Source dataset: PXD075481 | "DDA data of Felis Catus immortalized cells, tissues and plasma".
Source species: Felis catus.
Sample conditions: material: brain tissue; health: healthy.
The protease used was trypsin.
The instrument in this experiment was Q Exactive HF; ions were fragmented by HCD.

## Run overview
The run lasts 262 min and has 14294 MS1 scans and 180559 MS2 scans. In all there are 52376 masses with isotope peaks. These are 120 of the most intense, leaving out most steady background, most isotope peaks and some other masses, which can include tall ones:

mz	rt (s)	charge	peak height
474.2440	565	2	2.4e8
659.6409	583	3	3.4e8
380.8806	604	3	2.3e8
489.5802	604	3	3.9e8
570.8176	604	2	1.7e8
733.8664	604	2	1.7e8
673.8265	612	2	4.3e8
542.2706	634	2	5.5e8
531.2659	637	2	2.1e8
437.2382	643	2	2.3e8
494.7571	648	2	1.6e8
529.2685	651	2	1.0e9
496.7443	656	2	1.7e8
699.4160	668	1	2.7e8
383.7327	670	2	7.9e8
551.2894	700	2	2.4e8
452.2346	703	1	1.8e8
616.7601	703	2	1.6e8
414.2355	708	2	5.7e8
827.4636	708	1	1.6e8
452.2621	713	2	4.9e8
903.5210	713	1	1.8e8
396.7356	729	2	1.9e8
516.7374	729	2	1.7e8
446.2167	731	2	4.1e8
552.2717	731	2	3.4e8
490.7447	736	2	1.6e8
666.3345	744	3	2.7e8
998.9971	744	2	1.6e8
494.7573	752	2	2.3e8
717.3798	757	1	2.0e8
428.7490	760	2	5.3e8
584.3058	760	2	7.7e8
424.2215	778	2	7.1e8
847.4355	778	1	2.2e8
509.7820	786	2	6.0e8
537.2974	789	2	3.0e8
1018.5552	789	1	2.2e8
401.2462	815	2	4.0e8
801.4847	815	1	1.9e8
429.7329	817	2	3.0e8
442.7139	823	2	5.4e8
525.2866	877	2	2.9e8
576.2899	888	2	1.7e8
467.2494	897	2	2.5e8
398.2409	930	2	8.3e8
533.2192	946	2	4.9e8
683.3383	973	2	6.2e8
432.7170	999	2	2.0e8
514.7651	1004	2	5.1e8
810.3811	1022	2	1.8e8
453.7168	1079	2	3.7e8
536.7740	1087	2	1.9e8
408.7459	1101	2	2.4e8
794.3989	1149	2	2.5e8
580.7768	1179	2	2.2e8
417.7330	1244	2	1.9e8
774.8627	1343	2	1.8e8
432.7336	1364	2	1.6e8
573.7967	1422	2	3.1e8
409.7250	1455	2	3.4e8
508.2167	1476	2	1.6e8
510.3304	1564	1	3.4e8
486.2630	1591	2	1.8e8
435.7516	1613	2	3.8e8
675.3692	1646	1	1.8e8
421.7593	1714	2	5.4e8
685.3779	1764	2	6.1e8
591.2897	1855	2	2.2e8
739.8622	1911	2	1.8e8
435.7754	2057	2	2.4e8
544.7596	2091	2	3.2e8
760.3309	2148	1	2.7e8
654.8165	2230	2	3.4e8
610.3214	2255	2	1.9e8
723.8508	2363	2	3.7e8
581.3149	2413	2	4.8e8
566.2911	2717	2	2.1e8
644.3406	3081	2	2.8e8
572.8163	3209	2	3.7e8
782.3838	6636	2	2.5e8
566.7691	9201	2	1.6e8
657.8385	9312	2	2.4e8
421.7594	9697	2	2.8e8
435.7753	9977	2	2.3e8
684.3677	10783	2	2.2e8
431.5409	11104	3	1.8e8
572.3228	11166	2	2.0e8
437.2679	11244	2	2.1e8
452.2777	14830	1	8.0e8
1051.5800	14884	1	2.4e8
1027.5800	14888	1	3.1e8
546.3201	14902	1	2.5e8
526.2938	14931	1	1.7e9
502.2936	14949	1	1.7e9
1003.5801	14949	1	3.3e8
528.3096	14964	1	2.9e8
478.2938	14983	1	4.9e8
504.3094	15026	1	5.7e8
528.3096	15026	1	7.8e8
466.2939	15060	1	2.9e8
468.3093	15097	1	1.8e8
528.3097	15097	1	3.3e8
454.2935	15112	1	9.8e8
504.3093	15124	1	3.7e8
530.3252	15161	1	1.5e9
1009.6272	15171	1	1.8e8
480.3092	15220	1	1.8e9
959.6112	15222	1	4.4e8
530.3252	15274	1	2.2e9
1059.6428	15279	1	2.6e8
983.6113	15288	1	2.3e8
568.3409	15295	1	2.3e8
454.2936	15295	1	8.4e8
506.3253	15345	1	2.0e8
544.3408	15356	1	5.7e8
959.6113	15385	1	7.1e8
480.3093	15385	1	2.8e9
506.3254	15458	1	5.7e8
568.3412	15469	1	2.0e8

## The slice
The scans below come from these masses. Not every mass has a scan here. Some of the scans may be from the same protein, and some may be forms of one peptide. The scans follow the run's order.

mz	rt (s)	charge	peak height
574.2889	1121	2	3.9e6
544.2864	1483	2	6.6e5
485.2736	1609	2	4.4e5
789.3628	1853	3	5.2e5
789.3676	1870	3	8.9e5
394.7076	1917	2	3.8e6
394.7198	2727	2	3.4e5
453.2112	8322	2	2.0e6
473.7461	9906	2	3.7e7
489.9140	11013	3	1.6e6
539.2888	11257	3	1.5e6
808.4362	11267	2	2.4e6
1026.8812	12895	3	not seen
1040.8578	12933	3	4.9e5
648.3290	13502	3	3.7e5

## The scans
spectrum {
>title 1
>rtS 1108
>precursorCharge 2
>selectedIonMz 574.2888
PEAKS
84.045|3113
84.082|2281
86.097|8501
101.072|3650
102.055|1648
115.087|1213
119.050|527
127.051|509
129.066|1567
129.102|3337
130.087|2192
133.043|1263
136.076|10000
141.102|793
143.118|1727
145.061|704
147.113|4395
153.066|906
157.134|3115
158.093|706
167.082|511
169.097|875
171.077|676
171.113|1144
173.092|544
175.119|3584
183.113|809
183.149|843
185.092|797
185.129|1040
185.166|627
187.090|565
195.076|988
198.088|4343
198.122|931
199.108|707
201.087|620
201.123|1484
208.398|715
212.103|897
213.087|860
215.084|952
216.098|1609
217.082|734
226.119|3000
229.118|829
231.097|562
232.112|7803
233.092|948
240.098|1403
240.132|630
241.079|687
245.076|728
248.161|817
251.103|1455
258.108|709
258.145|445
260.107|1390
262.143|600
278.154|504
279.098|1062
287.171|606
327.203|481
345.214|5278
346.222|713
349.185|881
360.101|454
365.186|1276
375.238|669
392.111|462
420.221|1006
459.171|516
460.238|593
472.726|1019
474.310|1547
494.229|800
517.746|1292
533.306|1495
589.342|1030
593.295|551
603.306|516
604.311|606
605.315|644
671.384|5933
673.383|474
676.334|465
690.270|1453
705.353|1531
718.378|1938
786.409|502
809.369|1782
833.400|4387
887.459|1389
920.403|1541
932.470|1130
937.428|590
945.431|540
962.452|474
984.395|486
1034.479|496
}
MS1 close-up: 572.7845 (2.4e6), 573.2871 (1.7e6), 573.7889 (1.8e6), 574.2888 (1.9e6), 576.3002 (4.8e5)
Suggested sequence: GSAVDEDVVTR
How sure: probable
From: Torsin-1A C-terminal domain-containing protein (TOR1B, A0ABI7Y4Z7)
Labelled peaks: 833.40 (y7), 198.09 (b3-18), 175.12 (y1), 84.05 (imm E-18), 718.38 (y6), 102.06 (imm E), 216.10 (b3), 474.31 (y4), 932.47 (y8), 158.09 (y1-17), 145.06 (b2), 375.24 (y3), 127.05 (b2-18)
Further peaks fit a co-eluting peptide: ALQEGDLASSR [z=2] - 185.13 (b2), 349.19 (y3), 420.22 (y4), 533.31 (y5), 705.35 (y7), 962.45 (y9)

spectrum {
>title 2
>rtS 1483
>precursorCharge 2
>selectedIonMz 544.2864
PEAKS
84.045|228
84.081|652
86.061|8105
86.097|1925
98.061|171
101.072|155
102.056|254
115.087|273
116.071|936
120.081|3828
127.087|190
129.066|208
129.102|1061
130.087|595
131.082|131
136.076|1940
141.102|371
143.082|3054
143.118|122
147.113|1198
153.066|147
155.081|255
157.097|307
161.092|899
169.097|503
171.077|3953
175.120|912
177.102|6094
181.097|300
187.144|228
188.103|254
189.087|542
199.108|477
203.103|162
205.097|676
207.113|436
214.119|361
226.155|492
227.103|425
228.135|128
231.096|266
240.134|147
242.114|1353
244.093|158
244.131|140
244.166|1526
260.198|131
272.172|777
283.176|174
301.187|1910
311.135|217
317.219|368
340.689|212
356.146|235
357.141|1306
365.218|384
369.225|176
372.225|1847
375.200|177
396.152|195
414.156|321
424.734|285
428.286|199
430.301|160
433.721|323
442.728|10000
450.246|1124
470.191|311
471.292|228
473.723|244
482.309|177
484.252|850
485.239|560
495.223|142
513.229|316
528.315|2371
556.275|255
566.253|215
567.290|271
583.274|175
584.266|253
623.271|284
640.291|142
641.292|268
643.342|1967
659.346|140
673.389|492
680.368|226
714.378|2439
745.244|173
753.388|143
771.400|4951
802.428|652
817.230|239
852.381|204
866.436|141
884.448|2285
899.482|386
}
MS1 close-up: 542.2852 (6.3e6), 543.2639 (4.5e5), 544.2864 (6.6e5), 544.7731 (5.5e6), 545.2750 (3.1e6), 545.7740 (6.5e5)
Suggested sequence: STPEENIGIK
How sure: probable
From: Glomulin, FKBP associated protein (GLMN, A0ABI7XIQ6)
Labelled peaks: 171.08 (b2-18), 86.10 (imm L/I), 147.11 (y1), 450.25 (y8^2), 129.10 (y1-18), 161.09 (a2), 84.08 (imm K-17), 802.43 (y7), 130.09 (y1-17), 189.09 (b2), 673.39 (y6), 899.48 (y8), 317.22 (y3), 102.06 (imm E), 84.05 (imm E-18), 430.30 (y4), 260.20 (y2)

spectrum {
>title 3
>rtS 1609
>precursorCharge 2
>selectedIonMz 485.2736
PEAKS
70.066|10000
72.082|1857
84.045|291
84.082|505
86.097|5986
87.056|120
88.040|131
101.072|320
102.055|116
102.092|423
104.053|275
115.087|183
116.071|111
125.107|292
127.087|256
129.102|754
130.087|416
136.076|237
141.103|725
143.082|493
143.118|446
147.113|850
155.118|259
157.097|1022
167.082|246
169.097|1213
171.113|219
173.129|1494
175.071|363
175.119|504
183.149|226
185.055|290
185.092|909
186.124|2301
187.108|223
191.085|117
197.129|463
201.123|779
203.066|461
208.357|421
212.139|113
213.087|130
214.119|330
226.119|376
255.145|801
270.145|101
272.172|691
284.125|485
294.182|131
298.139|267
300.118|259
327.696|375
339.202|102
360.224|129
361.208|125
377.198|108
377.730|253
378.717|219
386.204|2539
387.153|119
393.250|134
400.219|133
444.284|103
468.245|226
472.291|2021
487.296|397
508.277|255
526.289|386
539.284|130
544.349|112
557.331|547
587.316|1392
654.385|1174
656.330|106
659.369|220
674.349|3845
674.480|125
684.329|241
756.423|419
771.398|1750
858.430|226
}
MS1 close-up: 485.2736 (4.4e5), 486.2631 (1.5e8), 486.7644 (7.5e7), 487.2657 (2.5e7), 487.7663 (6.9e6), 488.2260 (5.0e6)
Suggested sequence: NVPDALAAAK
How sure: secure
From: PH domain and leucine rich repeat protein phosphatase 1 (PHLPP1, A0ABI7Z9L4)
Labelled peaks: 70.07 (imm P), 86.10 (imm L/I), 186.12 (a2), 72.08 (imm V), 185.09 (PD-28 internal), 147.11 (y1), 201.12 (y2-17), 129.10 (y1-18), 84.08 (imm K-17), 143.08 (AA internal), 284.13 (PDA internal), 197.13 (VP internal), 756.42 (y8), 130.09 (y1-17), 214.12 (b2), 468.25 (PDALA internal), 659.37 (y7), 378.72 (y8^2), 115.09 (AA-28 internal), 88.04 (imm D), 539.28 (PDALAA internal), 213.09 (PD internal), 360.22 (y4), 87.06 (a1), 544.35 (y6)

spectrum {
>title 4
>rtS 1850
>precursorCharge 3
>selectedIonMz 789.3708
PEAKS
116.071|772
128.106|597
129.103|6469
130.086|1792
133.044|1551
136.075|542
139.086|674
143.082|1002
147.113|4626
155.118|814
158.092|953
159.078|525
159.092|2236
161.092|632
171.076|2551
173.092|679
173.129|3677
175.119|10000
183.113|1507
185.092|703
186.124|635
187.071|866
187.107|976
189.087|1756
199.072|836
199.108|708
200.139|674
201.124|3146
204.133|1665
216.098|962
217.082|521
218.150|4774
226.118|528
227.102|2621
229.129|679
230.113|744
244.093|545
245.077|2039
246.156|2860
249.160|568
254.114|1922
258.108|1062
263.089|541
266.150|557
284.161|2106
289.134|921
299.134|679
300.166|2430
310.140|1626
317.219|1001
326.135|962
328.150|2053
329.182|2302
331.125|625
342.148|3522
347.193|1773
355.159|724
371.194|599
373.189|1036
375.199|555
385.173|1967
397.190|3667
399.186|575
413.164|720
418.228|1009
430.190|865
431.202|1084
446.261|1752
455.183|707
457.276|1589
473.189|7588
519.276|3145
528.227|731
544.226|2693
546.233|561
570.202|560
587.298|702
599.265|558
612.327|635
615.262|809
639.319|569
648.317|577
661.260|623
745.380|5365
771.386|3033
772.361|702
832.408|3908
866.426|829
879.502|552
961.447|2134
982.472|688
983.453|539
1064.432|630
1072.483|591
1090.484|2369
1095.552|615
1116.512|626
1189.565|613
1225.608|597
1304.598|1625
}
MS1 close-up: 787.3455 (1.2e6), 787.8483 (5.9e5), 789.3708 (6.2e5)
Suggested sequence: LSTSQDAAC(+57.02)KDVEESPETAEAK
How sure: secure
From: Protein phosphatase 6 regulatory subunit 3 (PPP6R3, A0ABI8APV4)
Labelled peaks: 473.19 (DVEE internal), 129.10 (y1-18), 745.38 (y7), 218.15 (y2), 147.11 (y1), 832.41 (y8), 173.13 (a2), 201.12 (b2), 519.28 (y5), 1090.48 (y10), 329.18 (y3-18), 961.45 (y9), 284.16 (b3-18), 328.15 (PET internal), 130.09 (y1-17), 347.19 (y3), 310.14 (PET-18 internal), 1304.60 (y12), 133.04 (imm C(cam)), 183.11 (b2-18), 258.11 (DAA internal), 373.19 (y7^2), 418.23 (y4), 615.26 (b6-17), 528.23 (PETAE internal), 200.14 (y2-18), 331.13 (SQD internal), 1189.57 (y11), 371.19 (b4-18), 1072.48 (y10-18), 648.32 (y6), 399.19 (PETA internal), 599.27 (PETAEA internal)

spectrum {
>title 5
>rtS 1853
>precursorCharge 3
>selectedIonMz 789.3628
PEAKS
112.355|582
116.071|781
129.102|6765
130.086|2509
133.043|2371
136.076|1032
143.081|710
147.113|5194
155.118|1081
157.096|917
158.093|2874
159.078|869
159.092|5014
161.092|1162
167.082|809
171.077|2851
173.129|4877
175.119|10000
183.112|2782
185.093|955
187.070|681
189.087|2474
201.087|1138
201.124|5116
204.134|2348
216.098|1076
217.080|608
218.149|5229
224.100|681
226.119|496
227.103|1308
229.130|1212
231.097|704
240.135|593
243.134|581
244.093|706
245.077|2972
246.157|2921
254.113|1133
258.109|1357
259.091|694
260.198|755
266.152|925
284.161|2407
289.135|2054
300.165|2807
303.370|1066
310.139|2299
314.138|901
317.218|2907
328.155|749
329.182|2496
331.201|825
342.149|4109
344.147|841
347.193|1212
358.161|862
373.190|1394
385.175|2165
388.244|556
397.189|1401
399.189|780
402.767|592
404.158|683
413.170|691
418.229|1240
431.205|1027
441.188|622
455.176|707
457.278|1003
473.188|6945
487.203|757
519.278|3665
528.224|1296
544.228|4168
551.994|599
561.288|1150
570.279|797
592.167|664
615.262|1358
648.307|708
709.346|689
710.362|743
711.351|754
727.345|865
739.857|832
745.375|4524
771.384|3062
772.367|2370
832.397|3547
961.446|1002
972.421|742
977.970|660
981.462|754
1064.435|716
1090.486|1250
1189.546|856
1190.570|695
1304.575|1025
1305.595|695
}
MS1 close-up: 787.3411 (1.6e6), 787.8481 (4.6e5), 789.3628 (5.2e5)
Same precursor as scan 4 and at about the same time. Shared peaks include that scan's y6, y7, y7^2, y8, y9, y10, y11 and y12.
Suggested sequence: LSTSQDAAC(+57.02)KDVEESPETAEAK
How sure: secure
From: Protein phosphatase 6 regulatory subunit 3 (PPP6R3, A0ABI8APV4)
Labelled peaks: 473.19 (DVEE internal), 129.10 (y1-18), 218.15 (y2), 147.11 (y1), 201.12 (b2), 173.13 (a2), 745.38 (y7), 519.28 (y5), 832.40 (y8), 183.11 (b2-18), 130.09 (y1-17), 329.18 (y3-18), 284.16 (b3-18), 133.04 (imm C(cam)), 373.19 (y7^2), 615.26 (b6-17), 258.11 (DAA internal), 1090.49 (y10), 418.23 (y4), 347.19 (y3), 431.21 (AAC(+57.02)K internal), 1304.58 (y12), 961.45 (y9), 358.16 (VEE internal), 1189.55 (y11), 344.15 (DVE internal), 399.19 (PETA internal), 648.31 (y6), 404.16 (C(+57.02)KD internal)

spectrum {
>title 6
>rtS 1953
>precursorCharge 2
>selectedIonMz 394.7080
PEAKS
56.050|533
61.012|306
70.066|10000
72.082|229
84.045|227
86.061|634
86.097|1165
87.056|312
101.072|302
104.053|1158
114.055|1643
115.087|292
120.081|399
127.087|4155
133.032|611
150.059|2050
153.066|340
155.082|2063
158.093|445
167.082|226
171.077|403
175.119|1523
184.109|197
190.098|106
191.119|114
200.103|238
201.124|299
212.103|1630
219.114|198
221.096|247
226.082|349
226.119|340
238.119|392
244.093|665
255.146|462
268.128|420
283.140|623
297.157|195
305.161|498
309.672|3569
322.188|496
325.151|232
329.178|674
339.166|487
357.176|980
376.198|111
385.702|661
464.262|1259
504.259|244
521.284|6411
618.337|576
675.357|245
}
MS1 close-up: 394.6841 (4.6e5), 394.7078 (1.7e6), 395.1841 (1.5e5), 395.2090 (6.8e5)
Suggested sequence: (+42.01)-AGPGAAFR
How sure: secure
From: Transmembrane protein 256 (TMEM256, A0ABI7Y5J5)
Labelled peaks: 70.07 (imm P), 521.28 (y5), 127.09 (GP-28 internal), 309.67 (y6^2), 155.08 (GP internal), 114.06 (b1), 212.10 (GPG internal), 175.12 (y1), 464.26 (y4), 385.70 (precursor-18^2), 86.06 (a1), 283.14 (GPGA internal), 618.34 (y6), 305.16 (y2-17), 322.19 (y2), 158.09 (y1-17), 268.13 (b3), 171.08 (b2), 120.08 (imm F), 153.07 (b2-18), 226.12 (PGA internal), 675.36 (y7), 504.26 (y5-17), 200.10 (GAA internal), 325.15 (b4), 219.11 (AF internal), 297.16 (a4), 191.12 (AF-28 internal), 376.20 (y3-17)

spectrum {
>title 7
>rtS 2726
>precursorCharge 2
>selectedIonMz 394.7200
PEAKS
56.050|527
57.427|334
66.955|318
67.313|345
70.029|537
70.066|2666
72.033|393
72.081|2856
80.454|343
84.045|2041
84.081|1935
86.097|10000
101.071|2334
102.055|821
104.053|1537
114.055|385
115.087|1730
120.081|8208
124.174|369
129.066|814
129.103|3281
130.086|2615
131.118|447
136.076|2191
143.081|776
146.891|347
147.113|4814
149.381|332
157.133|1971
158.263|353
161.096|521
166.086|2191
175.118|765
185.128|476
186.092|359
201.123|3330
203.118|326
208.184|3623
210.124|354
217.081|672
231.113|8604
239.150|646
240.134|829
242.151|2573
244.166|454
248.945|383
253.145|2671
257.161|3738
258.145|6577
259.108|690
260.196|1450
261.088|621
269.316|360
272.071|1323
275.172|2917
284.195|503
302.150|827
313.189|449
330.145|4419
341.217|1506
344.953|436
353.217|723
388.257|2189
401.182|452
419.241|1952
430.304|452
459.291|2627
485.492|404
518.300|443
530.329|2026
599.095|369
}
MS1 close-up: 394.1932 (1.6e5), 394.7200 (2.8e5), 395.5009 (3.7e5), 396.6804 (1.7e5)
Suggested sequence: (-17.03)-QFAAIQK
How sure: secure
From: Ubiquitin conjugation factor E4 (UBE4A, A0ABI8A8P0)
Labelled peaks: 86.10 (imm L/I), 231.11 (a2), 120.08 (imm F), 258.15 (y2-17), 147.11 (y1), 330.15 (b3), 257.16 (y2-18), 129.10 (y1-18), 275.17 (y2), 459.29 (y4), 130.09 (y1-17), 242.15 (IQ internal), 101.07 (imm Q), 388.26 (y3), 84.05 (a1), 530.33 (y5), 157.13 (AI-28 internal), 84.08 (imm K-17), 115.09 (AA-28 internal), 302.15 (a3), 143.08 (AA internal), 259.11 (b2), 185.13 (AI internal), 401.18 (b4), 313.19 (AIQ internal)

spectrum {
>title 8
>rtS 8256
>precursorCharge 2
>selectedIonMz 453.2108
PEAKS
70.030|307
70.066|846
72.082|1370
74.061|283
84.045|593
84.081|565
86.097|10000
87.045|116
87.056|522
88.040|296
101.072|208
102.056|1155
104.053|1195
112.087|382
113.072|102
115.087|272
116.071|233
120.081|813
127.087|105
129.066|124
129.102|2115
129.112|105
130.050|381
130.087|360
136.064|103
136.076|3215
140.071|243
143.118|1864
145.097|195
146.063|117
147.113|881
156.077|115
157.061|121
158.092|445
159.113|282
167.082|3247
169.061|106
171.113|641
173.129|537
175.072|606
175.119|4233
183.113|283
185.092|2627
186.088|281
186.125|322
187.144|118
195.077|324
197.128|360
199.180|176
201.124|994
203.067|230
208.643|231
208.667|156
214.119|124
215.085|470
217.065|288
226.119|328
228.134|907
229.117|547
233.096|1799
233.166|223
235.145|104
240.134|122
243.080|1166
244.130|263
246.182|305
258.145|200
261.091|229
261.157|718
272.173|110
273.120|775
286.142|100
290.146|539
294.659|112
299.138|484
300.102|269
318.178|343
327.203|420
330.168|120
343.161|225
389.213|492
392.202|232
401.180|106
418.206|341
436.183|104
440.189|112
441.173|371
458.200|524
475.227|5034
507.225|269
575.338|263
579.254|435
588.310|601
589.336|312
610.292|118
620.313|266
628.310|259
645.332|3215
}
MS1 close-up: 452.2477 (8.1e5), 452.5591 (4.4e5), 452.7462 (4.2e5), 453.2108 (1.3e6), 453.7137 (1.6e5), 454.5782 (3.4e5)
Suggested sequence: EMGLGQDR
How sure: secure
From: D-dopachrome decarboxylase (DDT, M3WBD6)
Labelled peaks: 86.10 (imm L/I), 475.23 (y4), 175.12 (y1), 645.33 (y6), 143.12 (GL-28 internal), 233.10 (a2), 104.05 (imm M), 243.08 (b2-18), 102.06 (a1), 228.13 (GLG internal), 273.12 (y2-17), 171.11 (GL internal), 588.31 (y5), 84.05 (imm E-18), 290.15 (y2), 458.20 (y4-17), 158.09 (y1-17), 112.09 (imm R-17), 418.21 (y3), 88.04 (imm D), 186.09 (GQ internal), 300.10 (b3-18), 628.31 (y6-17), 261.09 (b2), 101.07 (imm Q), 294.66 (y5^2), 401.18 (y3-17), 129.11 (imm R)

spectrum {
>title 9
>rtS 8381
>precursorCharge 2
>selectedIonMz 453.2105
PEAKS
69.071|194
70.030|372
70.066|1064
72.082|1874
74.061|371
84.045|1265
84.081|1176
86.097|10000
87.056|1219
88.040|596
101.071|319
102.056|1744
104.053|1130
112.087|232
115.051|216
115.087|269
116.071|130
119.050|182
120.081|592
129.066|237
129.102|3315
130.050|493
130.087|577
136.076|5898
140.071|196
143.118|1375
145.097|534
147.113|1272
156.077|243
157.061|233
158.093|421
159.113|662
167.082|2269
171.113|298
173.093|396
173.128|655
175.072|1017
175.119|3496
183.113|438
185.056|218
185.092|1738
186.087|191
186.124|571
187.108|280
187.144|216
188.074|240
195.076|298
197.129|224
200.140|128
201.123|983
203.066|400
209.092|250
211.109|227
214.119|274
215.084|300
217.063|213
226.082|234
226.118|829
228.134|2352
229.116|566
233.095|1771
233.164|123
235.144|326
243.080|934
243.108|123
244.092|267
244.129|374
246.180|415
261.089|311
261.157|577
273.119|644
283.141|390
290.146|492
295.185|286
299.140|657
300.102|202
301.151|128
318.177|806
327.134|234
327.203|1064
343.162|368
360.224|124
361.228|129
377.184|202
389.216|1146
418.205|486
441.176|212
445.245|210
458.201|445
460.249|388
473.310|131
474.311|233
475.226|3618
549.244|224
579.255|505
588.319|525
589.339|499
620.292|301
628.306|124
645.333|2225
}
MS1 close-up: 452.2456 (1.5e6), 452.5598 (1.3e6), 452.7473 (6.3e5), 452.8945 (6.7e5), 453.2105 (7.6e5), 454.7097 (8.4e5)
The same precursor as scan 8, but 2 min later. The peaks in common include scan 8's b2, y1, y2, y3, y4 and y6.
Suggested sequence: EMGLGQDR
How sure: secure
From: D-dopachrome decarboxylase (DDT, M3WBD6)
Labelled peaks: 86.10 (imm L/I), 475.23 (y4), 175.12 (y1), 228.13 (GLG internal), 645.33 (y6), 233.10 (a2), 102.06 (a1), 84.05 (imm E-18), 104.05 (imm M), 243.08 (b2-18), 273.12 (y2-17), 88.04 (imm D), 290.15 (y2), 418.21 (y3), 458.20 (y4-17), 158.09 (y1-17), 101.07 (imm Q), 261.09 (b2), 112.09 (imm R-17), 300.10 (b3-18), 628.31 (y6-17)

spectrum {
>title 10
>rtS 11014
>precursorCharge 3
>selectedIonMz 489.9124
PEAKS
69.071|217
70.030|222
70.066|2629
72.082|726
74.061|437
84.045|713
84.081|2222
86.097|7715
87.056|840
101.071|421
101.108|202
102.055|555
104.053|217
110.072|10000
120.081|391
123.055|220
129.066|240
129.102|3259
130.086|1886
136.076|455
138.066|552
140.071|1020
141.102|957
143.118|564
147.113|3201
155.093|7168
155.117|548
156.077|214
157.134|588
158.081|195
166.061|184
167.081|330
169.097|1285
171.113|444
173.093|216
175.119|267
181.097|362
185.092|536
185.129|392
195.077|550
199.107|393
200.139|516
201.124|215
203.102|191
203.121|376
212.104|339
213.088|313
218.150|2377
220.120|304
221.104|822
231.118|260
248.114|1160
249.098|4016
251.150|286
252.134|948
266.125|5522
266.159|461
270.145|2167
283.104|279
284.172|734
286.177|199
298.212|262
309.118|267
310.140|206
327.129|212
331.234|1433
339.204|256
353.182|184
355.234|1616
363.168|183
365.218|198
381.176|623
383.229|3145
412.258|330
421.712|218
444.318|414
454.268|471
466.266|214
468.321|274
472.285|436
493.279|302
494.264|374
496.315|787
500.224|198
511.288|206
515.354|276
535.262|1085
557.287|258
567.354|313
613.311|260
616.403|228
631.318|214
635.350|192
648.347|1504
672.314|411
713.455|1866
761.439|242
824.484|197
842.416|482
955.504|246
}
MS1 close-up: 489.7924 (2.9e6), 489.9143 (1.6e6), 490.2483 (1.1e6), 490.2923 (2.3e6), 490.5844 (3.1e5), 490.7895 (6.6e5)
Suggested sequence: ETNPALGIDC(+57.02)LHK
How sure: secure
From: T-complex protein 1 subunit epsilon (CCT5, A0ABI7YZ56)
Labelled peaks: 110.07 (imm H), 86.10 (imm L/I), 129.10 (y1-18), 147.11 (y1), 70.07 (imm P), 84.08 (imm K-17), 130.09 (y1-17), 355.23 (ALGI internal), 87.06 (imm N), 284.17 (y2), 84.05 (imm E-18), 102.06 (a1), 842.42 (y7), 266.16 (y2-18), 74.06 (y1^2), 672.31 (y5), 213.09 (b2-18), 557.29 (y4), 339.20 (PALG internal), 955.50 (y8), 421.71 (y7^2), 327.13 (b3-18), 101.11 (imm K), 203.10 (a2)
Further peaks fit a co-eluting peptide: HQPTAIIAK [z=2] - 218.15 (y2), 266.13 (b2), 331.23 (y3), 444.32 (y4), 515.35 (y5), 535.26 (b5), 616.40 (y6), 648.35 (b6), 713.46 (y7)

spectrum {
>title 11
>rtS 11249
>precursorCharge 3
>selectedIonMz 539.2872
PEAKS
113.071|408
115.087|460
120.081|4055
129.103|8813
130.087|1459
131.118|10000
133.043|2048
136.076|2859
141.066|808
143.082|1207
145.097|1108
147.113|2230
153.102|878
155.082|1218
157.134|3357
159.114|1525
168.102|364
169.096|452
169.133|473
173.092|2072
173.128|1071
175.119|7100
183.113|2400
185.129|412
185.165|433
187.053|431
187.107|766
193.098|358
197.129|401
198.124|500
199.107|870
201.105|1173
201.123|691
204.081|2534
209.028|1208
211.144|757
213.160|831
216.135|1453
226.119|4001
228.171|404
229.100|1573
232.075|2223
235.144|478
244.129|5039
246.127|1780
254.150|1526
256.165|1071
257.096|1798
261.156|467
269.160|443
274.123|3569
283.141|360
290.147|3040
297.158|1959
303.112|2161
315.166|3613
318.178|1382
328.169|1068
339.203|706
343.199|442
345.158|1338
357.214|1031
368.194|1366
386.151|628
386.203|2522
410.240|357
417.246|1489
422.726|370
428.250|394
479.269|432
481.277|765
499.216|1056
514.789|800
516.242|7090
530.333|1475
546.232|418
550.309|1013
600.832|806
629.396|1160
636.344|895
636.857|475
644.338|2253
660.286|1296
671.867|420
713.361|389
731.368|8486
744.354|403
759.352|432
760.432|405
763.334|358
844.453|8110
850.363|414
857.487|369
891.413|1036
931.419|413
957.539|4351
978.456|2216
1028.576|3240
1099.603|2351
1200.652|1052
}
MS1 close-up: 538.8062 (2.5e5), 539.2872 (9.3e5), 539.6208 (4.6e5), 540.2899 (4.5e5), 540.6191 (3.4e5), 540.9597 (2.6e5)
Suggested sequence: LC(+57.02)AATAAILSKPEDR
How sure: secure
From: D-dopachrome decarboxylase (DDT, M3WBD6)
Labelled peaks: 731.37 (y6), 844.45 (y7), 175.12 (y1), 516.24 (y4), 244.13 (AAT internal), 957.54 (y8), 226.12 (AAT-18 internal), 315.17 (AATA internal), 274.12 (b2), 1028.58 (y9), 290.15 (y2), 1099.60 (y10), 644.34 (y5), 303.11 (C(+57.02)AA internal), 133.04 (imm C(cam)), 246.13 (a2), 345.16 (b3), 256.17 (AAI internal), 499.22 (y4-17), 1200.65 (y11), 357.21 (TAAI internal), 550.31 (y10^2), 636.34 (y12^2), 600.83 (y11^2), 514.79 (y9^2), 479.27 (y8^2), 671.87 (y13^2), 713.36 (y6-18), 422.73 (y7^2)

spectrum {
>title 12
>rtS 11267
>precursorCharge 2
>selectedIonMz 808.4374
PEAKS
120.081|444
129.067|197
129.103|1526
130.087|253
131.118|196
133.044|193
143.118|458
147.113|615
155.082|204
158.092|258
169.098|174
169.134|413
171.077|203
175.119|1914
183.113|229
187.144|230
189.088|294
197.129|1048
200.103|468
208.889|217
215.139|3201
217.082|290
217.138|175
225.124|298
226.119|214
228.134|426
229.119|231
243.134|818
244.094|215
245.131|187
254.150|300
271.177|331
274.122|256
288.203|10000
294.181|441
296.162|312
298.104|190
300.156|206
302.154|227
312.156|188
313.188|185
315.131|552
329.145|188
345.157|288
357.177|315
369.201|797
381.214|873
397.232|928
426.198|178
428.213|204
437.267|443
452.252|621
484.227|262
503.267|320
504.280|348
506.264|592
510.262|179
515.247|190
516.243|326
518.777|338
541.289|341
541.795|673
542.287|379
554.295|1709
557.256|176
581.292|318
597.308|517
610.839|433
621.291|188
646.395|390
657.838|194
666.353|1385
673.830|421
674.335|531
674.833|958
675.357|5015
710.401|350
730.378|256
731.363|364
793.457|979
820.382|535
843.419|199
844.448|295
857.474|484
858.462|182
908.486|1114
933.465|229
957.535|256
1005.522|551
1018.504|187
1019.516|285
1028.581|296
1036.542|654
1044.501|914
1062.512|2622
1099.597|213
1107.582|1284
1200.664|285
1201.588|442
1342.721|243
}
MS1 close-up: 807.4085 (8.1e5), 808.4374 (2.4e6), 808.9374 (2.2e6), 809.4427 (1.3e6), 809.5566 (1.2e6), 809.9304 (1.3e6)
The same neutral mass as scan 11, in a different charge state and at about the same time. The peaks in common include scan 11's y1, y4, y6, y7, y8, y9, y10 and y11.
Suggested sequence: LC(+57.02)AATAAILSKPEDR
How sure: probable
From: D-dopachrome decarboxylase (DDT, M3WBD6)
Labelled peaks: 175.12 (y1), 541.80 (b11-18^2), 542.29 (b11-17^2), 731.36 (y6), 516.24 (y4), 1028.58 (y9), 844.45 (y7), 345.16 (b3), 1200.66 (y11), 158.09 (y1-17), 957.54 (y8), 274.12 (b2), 1342.72 (y13), 1099.60 (y10), 133.04 (imm C(cam))

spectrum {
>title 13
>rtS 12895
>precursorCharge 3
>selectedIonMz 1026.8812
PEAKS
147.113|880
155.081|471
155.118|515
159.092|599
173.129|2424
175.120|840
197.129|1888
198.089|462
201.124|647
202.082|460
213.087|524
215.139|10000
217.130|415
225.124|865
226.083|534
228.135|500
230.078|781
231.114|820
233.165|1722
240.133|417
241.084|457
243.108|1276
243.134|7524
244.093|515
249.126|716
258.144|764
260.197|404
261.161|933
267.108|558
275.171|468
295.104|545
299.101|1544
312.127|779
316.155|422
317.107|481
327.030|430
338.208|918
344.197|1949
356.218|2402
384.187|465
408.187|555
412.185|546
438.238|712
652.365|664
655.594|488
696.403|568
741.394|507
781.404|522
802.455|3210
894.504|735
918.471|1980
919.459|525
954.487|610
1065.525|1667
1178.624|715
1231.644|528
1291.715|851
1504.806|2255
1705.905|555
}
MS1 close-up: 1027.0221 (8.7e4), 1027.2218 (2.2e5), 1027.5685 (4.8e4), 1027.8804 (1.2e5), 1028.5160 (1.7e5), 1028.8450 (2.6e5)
Suggested sequence: EILFTVDNSINQSIGGVILFHETLYQK
How sure: probable
From: Fructose-bisphosphate aldolase (ALDOB, A0ABI7WN22)
Labelled peaks: 215.14 (a2), 243.13 (b2), 173.13 (TV-28 internal), 356.22 (b3), 1504.81 (y13), 918.47 (y7), 233.17 (LF-28 internal), 1065.53 (y8), 299.10 (DNS-18 internal), 243.11 (NQ internal), 261.16 (LF internal), 338.21 (b3-18), 147.11 (y1), 225.12 (b2-18), 1291.72 (y10), 231.11 (FT-18 internal), 230.08 (DN internal), 258.14 (y2-17), 249.13 (FT internal), 1178.62 (y9), 438.24 (y3), 652.37 (y5), 201.12 (TV internal), 267.11 (HE internal), 781.40 (y6), 228.14 (IN internal), 317.11 (DNS internal), 275.17 (y2), 202.08 (NS internal)

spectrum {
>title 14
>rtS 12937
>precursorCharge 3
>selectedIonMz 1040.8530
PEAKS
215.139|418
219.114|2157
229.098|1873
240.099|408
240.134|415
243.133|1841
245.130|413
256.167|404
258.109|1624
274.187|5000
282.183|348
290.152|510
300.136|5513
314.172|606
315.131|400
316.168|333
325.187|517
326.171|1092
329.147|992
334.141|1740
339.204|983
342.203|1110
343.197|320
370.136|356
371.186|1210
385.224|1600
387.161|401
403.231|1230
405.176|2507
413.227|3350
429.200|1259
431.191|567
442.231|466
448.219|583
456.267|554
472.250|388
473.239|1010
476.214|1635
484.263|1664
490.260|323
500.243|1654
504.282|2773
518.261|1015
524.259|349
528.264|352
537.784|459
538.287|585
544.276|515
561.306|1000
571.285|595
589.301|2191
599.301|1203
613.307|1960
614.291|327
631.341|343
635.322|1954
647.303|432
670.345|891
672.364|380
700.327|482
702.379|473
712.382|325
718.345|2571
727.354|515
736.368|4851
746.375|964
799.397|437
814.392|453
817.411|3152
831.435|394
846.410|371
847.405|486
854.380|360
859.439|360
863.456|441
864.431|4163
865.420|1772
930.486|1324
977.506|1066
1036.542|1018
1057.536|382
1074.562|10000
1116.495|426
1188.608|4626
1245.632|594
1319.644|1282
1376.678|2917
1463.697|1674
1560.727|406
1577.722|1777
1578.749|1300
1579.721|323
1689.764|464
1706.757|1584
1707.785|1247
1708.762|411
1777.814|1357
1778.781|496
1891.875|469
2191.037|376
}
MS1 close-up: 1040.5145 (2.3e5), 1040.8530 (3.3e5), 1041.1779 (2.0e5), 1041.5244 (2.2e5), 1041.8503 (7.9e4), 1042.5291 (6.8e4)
Suggested sequence: AFADALEVIPMALAEN(+0.98)SGMNPIQTMTEVR
How sure: uncertain
Other candidates: AFADALEVIPMALAENSGMNPIQTMTEVR isolated at M+1 [uncertain]
From: T-complex protein 1 subunit epsilon (CCT5, A0ABI7YZ56)
Labelled peaks (top candidate): 1074.56 (y9), 300.14 (PMA internal), 274.19 (y2), 736.37 (y6), 1188.61 (y10), 864.43 (y7), 817.41 (b8), 1376.68 (y12), 504.28 (y4), 718.35 (b7), 405.18 (b4), 589.30 (b6), 219.11 (b2), 613.31 (PMALAE internal), 635.32 (y5), 243.13 (LE internal), 334.14 (FAD internal), 1463.70 (y13), 484.26 (PMALA internal), 476.21 (b5), 258.11 (ADA internal), 385.22 (y3-18), 930.49 (b9), 1578.75 (y14), 1319.64 (y11), 429.20 (DALE internal), 1707.79 (y15), 403.23 (y3), 342.20 (LEV internal), 977.51 (y8), 561.31 (a6), 339.20 (PIQ internal), 314.17 (ALE internal), 571.29 (b6-18), 538.29 (y9^2 13C), 448.22 (a5), 325.19 (NPI internal), 290.15 (b3), 1778.78 (y16), 847.41 (y7-17), 700.33 (b7-18), 1891.88 (y17), 1689.76 (y15-18), 537.78 (y9^2), 799.40 (b8-18), 215.14 (LE-28 internal), 1560.73 (y14-18), 256.17 (ALA internal), 387.16 (b4-18), 1057.54 (y9-17), 2191.04 (y20), 846.41 (y7-18), 854.38 (y15^2), 316.17 (MAL internal), 343.20 (IQT internal)

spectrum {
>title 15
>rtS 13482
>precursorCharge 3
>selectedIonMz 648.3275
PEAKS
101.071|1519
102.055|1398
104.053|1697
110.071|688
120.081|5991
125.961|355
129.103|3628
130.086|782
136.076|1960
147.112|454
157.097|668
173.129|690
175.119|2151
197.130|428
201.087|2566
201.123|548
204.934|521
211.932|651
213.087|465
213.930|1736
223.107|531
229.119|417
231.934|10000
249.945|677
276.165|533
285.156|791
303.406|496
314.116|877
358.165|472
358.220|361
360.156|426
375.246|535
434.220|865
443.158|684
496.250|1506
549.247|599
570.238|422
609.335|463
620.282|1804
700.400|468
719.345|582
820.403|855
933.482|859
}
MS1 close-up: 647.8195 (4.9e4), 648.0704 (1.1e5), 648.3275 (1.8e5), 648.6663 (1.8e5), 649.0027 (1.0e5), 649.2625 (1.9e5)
Suggested sequence: (-17.03)-QMAEIAVNAVLTVADMQR
How sure: secure
From: T-complex protein 1 subunit epsilon (CCT5, A0ABI7YZ56)
Labelled peaks: 175.12 (y1), 620.28 (y5), 104.05 (imm M), 101.07 (imm Q), 102.06 (imm E), 314.12 (b3), 434.22 (y3), 933.48 (y8), 820.40 (y7), 285.16 (AVN internal), 443.16 (b4), 549.25 (y4), 719.35 (y6)

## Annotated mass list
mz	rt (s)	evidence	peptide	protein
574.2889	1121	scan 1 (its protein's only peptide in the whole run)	GSAVDEDVVTR	TOR1B (rests on one peptide)
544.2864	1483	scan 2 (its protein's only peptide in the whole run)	STPEENIGIK	GLMN (rests on one peptide)
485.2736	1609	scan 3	NVPDALAAAK	PHLPP1
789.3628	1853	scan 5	LSTSQDAAC(+57.02)KDVEESPETAEAK	PPP6R3
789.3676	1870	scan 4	LSTSQDAAC(+57.02)KDVEESPETAEAK	PPP6R3
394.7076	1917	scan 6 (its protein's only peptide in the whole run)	(+42.01)-AGPGAAFR	TMEM256 (rests on one peptide)
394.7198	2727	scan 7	(-17.03)-QFAAIQK	UBE4A
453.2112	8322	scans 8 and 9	EMGLGQDR	DDT
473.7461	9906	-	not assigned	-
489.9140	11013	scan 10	ETNPALGIDC(+57.02)LHK	CCT5
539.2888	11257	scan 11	LC(+57.02)AATAAILSKPEDR	DDT
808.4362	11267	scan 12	LC(+57.02)AATAAILSKPEDR	DDT
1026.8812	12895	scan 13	EILFTVDNSINQSIGGVILFHETLYQK	ALDOB
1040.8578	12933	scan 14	AFADALEVIPMALAEN(+0.98)SGMNPIQTMTEVR (uncertain)	CCT5
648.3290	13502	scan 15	(-17.03)-QMAEIAVNAVLTVADMQR	CCT5

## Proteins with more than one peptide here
- Scans 8, 9, 11 and 12: 2 peptides of D-dopachrome decarboxylase (DDT, M3WBD6). These scans cover residues 23-37 and 88-95 of its 118 residues.
- Scans 10, 14 and 15: 3 peptides of T-complex protein 1 subunit epsilon (CCT5, A0ABI7YZ56). These scans cover residues 184-201, 450-478 and 484-496 of its 541 residues.